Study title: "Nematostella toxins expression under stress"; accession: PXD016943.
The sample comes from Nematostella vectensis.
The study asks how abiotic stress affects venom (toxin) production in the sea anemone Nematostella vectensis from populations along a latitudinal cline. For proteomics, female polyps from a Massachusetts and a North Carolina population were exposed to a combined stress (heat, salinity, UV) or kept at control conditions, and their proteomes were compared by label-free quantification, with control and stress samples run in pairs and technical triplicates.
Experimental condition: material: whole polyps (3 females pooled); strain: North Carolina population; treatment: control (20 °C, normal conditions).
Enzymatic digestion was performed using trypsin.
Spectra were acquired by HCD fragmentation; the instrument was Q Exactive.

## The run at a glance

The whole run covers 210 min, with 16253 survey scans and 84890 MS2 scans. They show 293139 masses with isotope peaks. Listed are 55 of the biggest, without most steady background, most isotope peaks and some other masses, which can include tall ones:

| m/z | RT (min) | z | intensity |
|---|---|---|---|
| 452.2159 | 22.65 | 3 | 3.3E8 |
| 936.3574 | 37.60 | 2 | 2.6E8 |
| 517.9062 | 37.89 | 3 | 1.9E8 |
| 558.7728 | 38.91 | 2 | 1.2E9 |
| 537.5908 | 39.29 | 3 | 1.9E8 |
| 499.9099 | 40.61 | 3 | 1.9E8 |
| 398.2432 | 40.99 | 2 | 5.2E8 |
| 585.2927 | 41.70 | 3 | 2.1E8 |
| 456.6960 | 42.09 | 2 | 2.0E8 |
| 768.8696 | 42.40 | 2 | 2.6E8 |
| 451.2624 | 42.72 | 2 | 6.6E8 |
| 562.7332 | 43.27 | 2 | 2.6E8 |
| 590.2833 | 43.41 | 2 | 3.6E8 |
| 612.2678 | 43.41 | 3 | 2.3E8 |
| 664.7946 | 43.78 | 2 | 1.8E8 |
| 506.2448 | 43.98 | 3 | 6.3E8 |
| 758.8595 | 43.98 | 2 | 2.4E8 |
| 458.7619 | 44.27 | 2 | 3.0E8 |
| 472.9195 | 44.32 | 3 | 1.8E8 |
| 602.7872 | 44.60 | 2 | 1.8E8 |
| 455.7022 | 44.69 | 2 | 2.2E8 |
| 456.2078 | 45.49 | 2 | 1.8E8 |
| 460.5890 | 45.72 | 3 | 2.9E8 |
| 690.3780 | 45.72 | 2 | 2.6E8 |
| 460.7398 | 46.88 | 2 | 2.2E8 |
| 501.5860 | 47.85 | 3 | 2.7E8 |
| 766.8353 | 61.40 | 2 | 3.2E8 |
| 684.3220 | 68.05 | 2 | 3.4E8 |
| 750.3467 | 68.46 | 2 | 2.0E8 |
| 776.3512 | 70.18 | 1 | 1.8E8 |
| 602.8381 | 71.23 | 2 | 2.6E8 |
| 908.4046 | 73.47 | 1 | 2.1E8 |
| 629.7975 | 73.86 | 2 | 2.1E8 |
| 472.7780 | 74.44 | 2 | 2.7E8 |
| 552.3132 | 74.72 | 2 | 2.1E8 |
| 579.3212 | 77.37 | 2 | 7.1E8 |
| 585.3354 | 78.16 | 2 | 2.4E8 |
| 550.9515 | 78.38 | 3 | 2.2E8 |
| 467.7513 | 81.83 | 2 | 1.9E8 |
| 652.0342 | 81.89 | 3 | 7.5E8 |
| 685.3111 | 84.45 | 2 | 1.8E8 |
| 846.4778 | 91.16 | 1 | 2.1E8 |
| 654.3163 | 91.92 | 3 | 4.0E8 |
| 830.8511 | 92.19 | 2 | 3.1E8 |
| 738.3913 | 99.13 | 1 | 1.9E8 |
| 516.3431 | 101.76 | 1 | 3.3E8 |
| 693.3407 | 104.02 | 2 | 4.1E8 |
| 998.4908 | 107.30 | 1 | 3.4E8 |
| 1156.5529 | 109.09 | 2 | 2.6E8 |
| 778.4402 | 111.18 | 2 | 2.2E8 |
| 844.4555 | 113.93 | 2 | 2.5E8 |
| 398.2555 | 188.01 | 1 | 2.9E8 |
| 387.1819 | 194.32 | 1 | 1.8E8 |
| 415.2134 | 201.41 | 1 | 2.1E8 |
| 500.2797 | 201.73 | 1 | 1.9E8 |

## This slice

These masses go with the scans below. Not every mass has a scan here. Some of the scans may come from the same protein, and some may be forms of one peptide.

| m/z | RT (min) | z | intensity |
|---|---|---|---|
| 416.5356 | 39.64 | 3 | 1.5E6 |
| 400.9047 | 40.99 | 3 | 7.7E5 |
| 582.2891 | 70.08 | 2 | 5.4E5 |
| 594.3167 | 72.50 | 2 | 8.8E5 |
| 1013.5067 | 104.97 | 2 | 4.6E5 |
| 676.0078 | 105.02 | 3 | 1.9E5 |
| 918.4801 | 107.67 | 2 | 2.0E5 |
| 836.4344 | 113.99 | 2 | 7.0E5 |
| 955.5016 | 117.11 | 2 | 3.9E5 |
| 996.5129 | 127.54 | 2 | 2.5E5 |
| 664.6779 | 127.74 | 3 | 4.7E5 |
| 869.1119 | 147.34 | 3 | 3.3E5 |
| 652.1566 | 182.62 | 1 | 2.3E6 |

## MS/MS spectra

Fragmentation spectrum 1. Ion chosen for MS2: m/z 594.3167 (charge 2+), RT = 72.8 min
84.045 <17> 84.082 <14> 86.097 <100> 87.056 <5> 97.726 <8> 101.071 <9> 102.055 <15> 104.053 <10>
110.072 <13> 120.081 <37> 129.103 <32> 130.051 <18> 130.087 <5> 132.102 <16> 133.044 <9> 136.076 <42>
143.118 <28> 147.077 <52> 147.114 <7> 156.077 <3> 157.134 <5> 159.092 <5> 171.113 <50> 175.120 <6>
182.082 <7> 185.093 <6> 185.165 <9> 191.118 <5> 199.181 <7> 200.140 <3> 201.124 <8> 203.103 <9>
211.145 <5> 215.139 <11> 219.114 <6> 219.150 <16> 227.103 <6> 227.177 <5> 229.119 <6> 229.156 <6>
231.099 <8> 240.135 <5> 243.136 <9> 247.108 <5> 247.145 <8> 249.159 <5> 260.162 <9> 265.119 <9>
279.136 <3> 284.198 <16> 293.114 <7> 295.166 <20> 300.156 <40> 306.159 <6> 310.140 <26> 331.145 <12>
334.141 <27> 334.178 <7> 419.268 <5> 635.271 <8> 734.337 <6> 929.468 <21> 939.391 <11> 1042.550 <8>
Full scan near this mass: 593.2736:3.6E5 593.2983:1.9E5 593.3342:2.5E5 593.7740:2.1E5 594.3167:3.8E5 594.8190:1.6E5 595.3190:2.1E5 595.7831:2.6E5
What each peak is: 84.05 [imm E-H2O] | 84.08 [imm K-NH3] | 86.10 [imm L/I] | 87.06 [imm N] | 102.06 [imm E] | 104.05 [imm M] | 129.10 [y1-H2O] | 130.09 [y1-NH3] | 136.08 [imm Y] | 147.11 [y1] | 185.17 [a2]
Candidate sequences: {"IVPEMPPYNK": "very weak"}

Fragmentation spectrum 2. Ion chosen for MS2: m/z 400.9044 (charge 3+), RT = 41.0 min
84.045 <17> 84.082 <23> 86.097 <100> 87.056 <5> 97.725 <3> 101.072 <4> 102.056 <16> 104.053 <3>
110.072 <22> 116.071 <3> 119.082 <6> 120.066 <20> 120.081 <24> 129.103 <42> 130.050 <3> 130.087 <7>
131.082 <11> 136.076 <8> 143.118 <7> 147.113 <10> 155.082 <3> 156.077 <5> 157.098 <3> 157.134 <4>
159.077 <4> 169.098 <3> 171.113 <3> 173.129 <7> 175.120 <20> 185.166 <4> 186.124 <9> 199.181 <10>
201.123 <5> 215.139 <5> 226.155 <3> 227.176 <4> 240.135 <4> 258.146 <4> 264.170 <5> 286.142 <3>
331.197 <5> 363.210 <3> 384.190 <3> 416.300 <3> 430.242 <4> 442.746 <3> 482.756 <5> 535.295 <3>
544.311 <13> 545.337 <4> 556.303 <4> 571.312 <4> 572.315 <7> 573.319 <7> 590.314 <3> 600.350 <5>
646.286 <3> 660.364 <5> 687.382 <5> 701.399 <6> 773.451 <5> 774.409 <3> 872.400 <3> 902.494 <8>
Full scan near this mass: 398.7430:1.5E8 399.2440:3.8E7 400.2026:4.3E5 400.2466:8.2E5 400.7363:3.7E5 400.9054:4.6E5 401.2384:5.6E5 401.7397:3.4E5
What each peak is: 84.05 [imm E-H2O] | 84.08 [imm K-NH3] | 86.10 [imm L/I] | 102.06 [imm E] | 129.10 [y1-H2O] | 130.09 [y1-NH3] | 143.12 [a2] | 147.11 [y1] | 171.11 [b2] | 264.17 [y4-H2O^2] | 363.21 [y9^3] | 416.30 [y3] | 442.75 [y7-H2O^2] | 535.30 [y9-H2O^2] | 544.31 [y9^2] | 545.34 [y4] | 660.36 [y5] | 773.45 [y6] | 902.49 [y7]
Candidate sequences: {"LGKELDELRK": "very strong"}

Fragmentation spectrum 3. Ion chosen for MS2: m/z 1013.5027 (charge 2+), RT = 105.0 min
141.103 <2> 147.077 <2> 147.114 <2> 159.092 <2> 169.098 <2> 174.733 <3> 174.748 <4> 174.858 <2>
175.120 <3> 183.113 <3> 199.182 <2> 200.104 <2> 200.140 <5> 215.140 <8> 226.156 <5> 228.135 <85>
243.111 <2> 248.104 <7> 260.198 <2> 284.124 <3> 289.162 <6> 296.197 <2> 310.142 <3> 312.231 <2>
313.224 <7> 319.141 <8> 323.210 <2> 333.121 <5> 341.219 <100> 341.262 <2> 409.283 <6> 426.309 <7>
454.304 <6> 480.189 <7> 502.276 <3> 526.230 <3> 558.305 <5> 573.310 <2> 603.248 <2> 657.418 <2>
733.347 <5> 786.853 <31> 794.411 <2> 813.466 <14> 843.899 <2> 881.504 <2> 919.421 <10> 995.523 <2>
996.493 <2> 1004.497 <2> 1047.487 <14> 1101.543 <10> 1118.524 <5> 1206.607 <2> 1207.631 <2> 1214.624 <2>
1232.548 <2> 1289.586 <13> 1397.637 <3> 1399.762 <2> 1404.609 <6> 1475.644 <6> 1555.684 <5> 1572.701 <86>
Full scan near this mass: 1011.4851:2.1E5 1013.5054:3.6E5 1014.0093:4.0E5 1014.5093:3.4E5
What each peak is: 141.10 [internal-PA-CO] | 159.09 [imm W] | 169.10 [internal-PA] | 175.12 [y1] | 200.10 [internal-AGA] | 200.14 [a2] | 228.14 [b2] | 243.11 [internal-GNA] | 284.12 [internal-PAD] | 289.16 [y2] | 313.22 [a3] | 323.21 [b3-H2O] | 341.22 [b3] | 426.31 [a4] | 454.30 [b4] | 502.28 [y4] | 526.23 [internal-PADGNA] | 573.31 [y5] | 733.35 [y6] | 786.85 [y15^2] | 919.42 [y7] | 1004.50 [p-H2O^2] | 1047.49 [y9] | 1118.52 [y10] | 1232.55 [y11] | 1289.59 [y12] | 1404.61 [y13] | 1475.64 [y14] | 1555.68 [y15-NH3] | 1572.70 [y15]
Candidate sequences: {"LNLLPADGNAGAWC(cam)ANVNR": "very strong"}

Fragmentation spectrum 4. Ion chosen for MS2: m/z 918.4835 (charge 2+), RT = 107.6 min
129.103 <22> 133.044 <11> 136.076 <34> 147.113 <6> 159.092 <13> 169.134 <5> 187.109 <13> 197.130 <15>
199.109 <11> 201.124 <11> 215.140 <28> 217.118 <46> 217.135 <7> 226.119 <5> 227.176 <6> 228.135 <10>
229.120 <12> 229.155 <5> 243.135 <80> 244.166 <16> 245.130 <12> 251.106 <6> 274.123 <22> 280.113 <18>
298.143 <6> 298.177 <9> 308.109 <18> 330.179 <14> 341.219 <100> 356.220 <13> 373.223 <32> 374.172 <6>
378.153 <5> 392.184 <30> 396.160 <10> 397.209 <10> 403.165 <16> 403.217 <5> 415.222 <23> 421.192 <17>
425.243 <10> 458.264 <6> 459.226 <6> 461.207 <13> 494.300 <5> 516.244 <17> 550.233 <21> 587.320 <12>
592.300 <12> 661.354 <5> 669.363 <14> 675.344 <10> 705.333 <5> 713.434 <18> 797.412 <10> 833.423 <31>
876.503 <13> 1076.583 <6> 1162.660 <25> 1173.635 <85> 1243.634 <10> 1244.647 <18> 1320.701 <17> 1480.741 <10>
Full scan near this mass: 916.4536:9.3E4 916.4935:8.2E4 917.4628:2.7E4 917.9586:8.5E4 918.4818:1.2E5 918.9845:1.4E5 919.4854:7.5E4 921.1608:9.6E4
What each peak is: 129.10 [y1-H2O] | 133.04 [imm C(cam)] | 136.08 [imm Y] | 147.11 [y1] | 215.14 [a2] | 217.14 [internal-FP-CO] | 243.14 [b2] | 244.17 [y2] | 245.13 [internal-FP] | 274.12 [internal-IC(cam)] | 280.11 [internal-C(cam)F-CO] | 298.14 [internal-PAE] | 308.11 [internal-C(cam)F] | 341.22 [y3] | 356.22 [b3] | 373.22 [internal-PFK] | 403.17 [internal-EIC(cam)] | 421.19 [internal-IC(cam)F] | 461.21 [internal-PAEY] | 516.24 [b4] | 550.23 [internal-EIC(cam)F] | 587.32 [y10^2] | 713.43 [y6] | 797.41 [y13^2] | 876.50 [y7] | 1076.58 [y9] | 1173.64 [y10] | 1320.70 [y11] | 1480.74 [y12]
Candidate sequences: {"IEIC(cam)FPAEYPFKPPK": "very strong"}

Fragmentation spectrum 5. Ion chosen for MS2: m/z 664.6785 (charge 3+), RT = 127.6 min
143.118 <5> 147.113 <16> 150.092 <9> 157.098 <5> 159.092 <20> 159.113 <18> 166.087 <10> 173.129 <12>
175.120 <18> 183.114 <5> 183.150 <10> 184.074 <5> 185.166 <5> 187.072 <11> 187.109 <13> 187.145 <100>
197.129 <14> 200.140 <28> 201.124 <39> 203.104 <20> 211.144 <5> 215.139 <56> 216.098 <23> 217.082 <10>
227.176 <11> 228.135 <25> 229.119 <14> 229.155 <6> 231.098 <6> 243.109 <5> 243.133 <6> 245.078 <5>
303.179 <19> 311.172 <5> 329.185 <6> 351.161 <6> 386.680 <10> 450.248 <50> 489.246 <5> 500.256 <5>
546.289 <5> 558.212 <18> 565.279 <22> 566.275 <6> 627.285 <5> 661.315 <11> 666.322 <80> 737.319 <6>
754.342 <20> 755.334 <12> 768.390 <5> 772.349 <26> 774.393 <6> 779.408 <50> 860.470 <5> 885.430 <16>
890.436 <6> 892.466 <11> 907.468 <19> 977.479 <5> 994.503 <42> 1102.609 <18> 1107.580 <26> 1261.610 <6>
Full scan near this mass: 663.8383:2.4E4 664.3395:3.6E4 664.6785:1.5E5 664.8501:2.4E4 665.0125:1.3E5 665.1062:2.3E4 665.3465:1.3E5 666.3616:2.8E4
What each peak is: 173.13 [internal-LS-CO] | 175.12 [y1] | 183.11 [internal-LS-H2O] | 187.15 [a2] | 197.13 [b2-H2O] | 201.12 [internal-LS] | 215.14 [b2] | 216.10 [internal-SQ] | 217.08 [internal-TD] | 227.18 [internal-IL] | 229.12 [internal-ID] | 243.11 [internal-QN] | 245.08 [internal-DE] | 303.18 [y3] | 311.17 [internal-LSQ-H2O] | 329.19 [internal-LSQ] | 450.25 [y4] | 489.25 [y9-NH3^2] | 565.28 [y5] | 666.32 [y6] | 754.34 [b7-H2O] | 772.35 [b7] | 779.41 [y7] | 885.43 [b8] | 890.44 [y8-NH3] | 907.47 [y8] | 977.48 [y9-NH3] | 994.50 [y9] | 1107.58 [y10]
Candidate sequences: {"TIDEQNAILSQLTDFGAR": "very strong"}

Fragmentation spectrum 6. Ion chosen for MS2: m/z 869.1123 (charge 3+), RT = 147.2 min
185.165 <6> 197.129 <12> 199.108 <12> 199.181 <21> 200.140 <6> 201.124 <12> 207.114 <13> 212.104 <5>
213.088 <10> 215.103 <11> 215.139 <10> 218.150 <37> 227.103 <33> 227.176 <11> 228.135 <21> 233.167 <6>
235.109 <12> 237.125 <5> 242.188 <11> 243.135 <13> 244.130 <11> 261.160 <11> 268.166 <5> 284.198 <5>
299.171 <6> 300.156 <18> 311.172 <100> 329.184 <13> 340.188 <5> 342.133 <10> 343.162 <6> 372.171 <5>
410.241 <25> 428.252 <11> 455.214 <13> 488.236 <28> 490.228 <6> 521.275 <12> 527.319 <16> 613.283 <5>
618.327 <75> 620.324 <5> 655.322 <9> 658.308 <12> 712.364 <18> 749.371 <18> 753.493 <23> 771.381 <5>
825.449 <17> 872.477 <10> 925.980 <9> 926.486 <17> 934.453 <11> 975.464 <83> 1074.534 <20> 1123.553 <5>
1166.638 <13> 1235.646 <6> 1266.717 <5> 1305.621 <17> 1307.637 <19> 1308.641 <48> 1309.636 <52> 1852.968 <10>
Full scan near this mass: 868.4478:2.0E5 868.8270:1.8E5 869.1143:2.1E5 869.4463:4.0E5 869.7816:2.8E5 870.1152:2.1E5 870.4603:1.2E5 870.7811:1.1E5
What each peak is: 215.10 [b2] | 244.13 [y2-NH3] | 261.16 [y2] | 284.20 [internal-GLI] | 299.17 [internal-QGL] | 372.17 [internal-WQG] | 428.25 [internal-SNIL] | 488.24 [y8^2] | 521.28 [y4] | 618.33 [y5] | 658.31 [b6] | 749.37 [y6] | 771.38 [b7] | 934.45 [b8] | 975.46 [y8] | 1074.53 [y9] | 1305.62 [b11]
Candidate sequences: {"VDESNILYWQGLIVPEMPPYNK": "very strong"}

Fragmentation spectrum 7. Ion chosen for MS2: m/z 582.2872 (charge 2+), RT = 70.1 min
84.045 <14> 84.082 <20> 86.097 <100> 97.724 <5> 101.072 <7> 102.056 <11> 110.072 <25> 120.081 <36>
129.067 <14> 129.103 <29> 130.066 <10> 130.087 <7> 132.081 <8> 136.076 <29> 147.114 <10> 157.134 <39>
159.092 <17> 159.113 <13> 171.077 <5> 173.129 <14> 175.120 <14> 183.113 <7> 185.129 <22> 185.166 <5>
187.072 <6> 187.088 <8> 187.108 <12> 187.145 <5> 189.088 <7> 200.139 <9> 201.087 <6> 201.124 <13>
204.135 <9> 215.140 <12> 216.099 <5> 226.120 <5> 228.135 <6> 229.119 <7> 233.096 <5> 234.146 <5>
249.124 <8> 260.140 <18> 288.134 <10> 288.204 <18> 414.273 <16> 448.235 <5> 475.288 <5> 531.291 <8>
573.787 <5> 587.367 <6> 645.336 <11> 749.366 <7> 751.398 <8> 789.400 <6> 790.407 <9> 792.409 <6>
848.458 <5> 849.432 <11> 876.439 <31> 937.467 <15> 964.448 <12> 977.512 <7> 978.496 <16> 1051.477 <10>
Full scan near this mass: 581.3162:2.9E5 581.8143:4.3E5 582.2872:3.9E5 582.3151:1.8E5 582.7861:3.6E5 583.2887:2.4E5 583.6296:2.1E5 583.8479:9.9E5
What each peak is: 86.10 [imm L/I] | 159.09 [imm W] | 175.12 [y1] | 260.14 [a2] | 288.13 [b2] | 288.20 [y2] | 448.24 [y3] | 789.40 [y6] | 876.44 [y7]
Candidate sequences: {"TWSNNIC(cam)IR": "moderate"}

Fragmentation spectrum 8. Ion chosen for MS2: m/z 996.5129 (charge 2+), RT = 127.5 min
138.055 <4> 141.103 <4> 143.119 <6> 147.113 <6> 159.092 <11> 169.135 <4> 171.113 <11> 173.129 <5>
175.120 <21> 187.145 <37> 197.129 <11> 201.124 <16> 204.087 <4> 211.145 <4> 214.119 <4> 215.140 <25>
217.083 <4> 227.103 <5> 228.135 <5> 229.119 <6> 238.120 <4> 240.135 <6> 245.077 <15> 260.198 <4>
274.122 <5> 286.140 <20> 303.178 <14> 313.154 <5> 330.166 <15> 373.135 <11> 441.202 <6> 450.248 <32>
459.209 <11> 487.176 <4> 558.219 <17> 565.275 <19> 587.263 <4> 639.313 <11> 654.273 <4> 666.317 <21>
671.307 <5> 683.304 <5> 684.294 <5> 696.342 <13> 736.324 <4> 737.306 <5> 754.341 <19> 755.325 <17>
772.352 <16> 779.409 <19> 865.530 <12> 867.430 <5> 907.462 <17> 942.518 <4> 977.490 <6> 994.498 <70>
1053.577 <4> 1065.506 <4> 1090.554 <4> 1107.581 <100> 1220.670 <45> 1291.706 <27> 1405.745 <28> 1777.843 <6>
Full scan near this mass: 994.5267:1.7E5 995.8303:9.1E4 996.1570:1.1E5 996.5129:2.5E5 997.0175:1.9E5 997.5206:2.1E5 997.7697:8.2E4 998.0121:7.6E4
The same neutral mass as scan 5, at another charge and at about the same time. Shared peaks include that scan's y3, y4, y5, y6, y7, y8, y9 and y10.
What each peak is: 173.13 [internal-LS-CO] | 175.12 [y1] | 187.15 [a2] | 197.13 [b2-H2O] | 201.12 [internal-LS] | 215.14 [b2] | 217.08 [internal-TD] | 229.12 [internal-ID] | 245.08 [internal-DE] | 303.18 [y3] | 330.17 [b3] | 373.14 [internal-DEQ] | 441.20 [b4-H2O] | 450.25 [y4] | 459.21 [b4] | 487.18 [internal-DEQN] | 565.28 [y5] | 587.26 [b5] | 666.32 [y6] | 683.30 [b6-H2O] | 684.29 [b6-NH3] | 754.34 [b7-H2O] | 755.33 [b7-NH3] | 772.35 [b7] | 779.41 [y7] | 867.43 [b8-H2O] | 907.46 [y8] | 994.50 [y9] | 1090.55 [y10-NH3] | 1107.58 [y10] | 1220.67 [y11] | 1291.71 [y12] | 1405.75 [y13]
Candidate sequences: {"TIDEQNAILSQLTDFGAR": "very strong"}

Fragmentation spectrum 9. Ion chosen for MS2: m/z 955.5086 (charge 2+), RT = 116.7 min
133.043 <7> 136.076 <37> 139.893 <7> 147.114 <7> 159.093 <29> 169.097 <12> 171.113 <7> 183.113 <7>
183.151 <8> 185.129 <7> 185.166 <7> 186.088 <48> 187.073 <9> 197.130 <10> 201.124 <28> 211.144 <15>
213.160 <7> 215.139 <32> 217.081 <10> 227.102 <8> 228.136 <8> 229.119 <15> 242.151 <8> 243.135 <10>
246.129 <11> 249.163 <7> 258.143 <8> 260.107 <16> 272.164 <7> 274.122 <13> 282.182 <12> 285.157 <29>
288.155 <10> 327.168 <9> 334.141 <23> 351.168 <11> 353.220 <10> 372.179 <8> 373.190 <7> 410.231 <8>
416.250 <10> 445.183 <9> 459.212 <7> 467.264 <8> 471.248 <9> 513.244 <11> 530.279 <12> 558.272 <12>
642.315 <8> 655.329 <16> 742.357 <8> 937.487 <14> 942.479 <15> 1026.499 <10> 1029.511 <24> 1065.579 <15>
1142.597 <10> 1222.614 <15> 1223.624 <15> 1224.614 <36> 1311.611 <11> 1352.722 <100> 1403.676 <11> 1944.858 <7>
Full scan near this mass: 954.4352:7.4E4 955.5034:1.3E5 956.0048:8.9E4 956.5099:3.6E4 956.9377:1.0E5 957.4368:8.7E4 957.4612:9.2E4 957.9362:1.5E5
What each peak is: 133.04 [imm C(cam)] | 159.09 [imm W] | 186.09 [b2] | 285.16 [b3] | 288.16 [y3] | 373.19 [internal-VC(cam)L] | 416.25 [y4] | 445.18 [b4] | 530.28 [a5] | 558.27 [b5] | 655.33 [b6] | 942.48 [y8] | 1029.51 [y9] | 1065.58 [b10] | 1142.60 [y10] | 1352.72 [y12]
Candidate sequences: {"GQVC(cam)LPIISPENWKPAT": "very strong"}

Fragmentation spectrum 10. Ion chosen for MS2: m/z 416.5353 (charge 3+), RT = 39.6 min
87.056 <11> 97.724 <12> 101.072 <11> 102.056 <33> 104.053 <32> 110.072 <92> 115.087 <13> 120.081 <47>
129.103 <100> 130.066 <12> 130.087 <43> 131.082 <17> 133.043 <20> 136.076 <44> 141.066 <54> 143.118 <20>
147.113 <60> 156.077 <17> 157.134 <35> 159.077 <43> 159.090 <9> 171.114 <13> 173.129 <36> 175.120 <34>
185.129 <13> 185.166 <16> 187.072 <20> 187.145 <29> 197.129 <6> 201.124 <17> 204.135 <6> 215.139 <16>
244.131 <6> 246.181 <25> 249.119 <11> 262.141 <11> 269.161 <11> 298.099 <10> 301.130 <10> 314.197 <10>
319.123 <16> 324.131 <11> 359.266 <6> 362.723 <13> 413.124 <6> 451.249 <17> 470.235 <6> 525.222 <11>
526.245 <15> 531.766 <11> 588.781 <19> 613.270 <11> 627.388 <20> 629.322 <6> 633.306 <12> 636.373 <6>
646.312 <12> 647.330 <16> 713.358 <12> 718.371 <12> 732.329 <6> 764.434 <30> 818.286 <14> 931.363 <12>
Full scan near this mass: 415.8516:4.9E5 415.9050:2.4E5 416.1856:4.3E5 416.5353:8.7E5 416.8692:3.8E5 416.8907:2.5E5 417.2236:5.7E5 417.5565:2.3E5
What each peak is: 110.07 [imm H] | 129.10 [y1-H2O] | 130.09 [y1-NH3] | 133.04 [imm C(cam)] | 136.08 [imm Y] | 147.11 [y1] | 159.08 [a2] | 187.07 [b2] | 246.18 [y2] | 359.27 [y3] | 413.12 [internal-DC(cam)H] | 451.25 [y9^2] | 588.78 [y11^2] | 636.37 [y6] | 764.43 [y8]
Candidate sequences: {"ADC(cam)HGAGGYLVK": "very strong"}

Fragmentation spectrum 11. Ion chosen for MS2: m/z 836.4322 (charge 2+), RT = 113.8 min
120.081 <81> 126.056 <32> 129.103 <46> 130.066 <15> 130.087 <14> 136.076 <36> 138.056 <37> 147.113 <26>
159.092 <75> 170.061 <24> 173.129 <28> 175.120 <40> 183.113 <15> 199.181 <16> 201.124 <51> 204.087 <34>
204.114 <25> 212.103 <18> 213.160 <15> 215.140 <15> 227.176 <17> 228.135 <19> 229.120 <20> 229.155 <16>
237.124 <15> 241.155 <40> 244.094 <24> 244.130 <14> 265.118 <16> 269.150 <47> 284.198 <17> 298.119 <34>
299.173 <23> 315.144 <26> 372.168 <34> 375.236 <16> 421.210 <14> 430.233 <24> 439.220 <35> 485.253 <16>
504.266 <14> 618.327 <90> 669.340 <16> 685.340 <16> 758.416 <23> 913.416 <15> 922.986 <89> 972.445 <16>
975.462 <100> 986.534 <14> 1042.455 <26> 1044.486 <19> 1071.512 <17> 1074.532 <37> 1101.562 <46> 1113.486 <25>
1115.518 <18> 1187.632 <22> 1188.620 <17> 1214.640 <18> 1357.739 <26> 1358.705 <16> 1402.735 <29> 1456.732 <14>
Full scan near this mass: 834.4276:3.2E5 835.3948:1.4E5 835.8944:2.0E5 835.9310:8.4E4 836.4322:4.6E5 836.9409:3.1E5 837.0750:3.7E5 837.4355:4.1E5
Relative to scan 6, the neutral mass is about 933.47 Da lighter. Shared peaks include that scan's y5, y8 and y9.
What each peak is: 129.10 [y1-H2O] | 130.09 [y1-NH3] | 136.08 [imm Y] | 147.11 [y1] | 159.09 [imm W] | 244.13 [y2-NH3] | 284.20 [internal-GLI] | 298.12 [b2-NH3] | 299.17 [internal-QGL] | 315.14 [b2] | 372.17 [b3] | 485.25 [b4] | 618.33 [y5] | 975.46 [y8] | 1074.53 [y9]
Candidate sequences: {"WQGLIVPEMPPYNK": "strong"}

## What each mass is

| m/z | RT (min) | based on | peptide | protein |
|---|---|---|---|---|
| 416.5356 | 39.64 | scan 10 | ADC(cam)HGAGGYLVK | Macrophage mannose receptor 1-like (A7RGD7) |
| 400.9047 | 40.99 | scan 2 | LGKELDELRK | E2 ubiquitin-conjugating enzyme (A7SRR4) |
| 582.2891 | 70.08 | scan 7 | TWSNNIC(cam)IR (uncertain) | Macrophage mannose receptor 1-like (A7RGD7), if the peptide is right |
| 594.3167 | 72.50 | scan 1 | IVPEMPPYNK (only a guess) | E2 ubiquitin-conjugating enzyme (A7SRR4), if the peptide is right |
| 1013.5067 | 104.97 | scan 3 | LNLLPADGNAGAWC(cam)ANVNR | Macrophage mannose receptor 1-like (A7RGD7) |
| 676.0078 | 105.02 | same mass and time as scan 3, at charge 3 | LNLLPADGNAGAWC(cam)ANVNR | Macrophage mannose receptor 1-like (A7RGD7) |
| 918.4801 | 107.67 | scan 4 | IEIC(cam)FPAEYPFKPPK | E2 ubiquitin-conjugating enzyme (A7SRR4) |
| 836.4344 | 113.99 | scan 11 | WQGLIVPEMPPYNK | E2 ubiquitin-conjugating enzyme (A7SRR4) |
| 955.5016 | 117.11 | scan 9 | GQVC(cam)LPIISPENWKPAT | E2 ubiquitin-conjugating enzyme (A7SRR4) |
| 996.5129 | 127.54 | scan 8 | TIDEQNAILSQLTDFGAR | Macrophage mannose receptor 1-like (A7RGD7) |
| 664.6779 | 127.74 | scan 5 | TIDEQNAILSQLTDFGAR | Macrophage mannose receptor 1-like (A7RGD7) |
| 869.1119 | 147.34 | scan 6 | VDESNILYWQGLIVPEMPPYNK | E2 ubiquitin-conjugating enzyme (A7SRR4) |
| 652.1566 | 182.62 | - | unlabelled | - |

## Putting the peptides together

- Scans 2, 4, 6, 9 and 11: 5 peptides of E2 ubiquitin-conjugating enzyme (NEMVEDRAFT_v1g235862, A7SRR4). These scans cover residues 7-16, 27-48, 53-67 and 83-99 of its 154 residues. Scan 1 may belong here too.
- Scans 3, 5, 8 and 10: 3 peptides of Macrophage mannose receptor 1-like (NEMVEDRAFT_v1g196785, A7RGD7). These scans cover residues 203-214, 354-371 and 481-499 of its 2761 residues. Scan 7 may belong here too.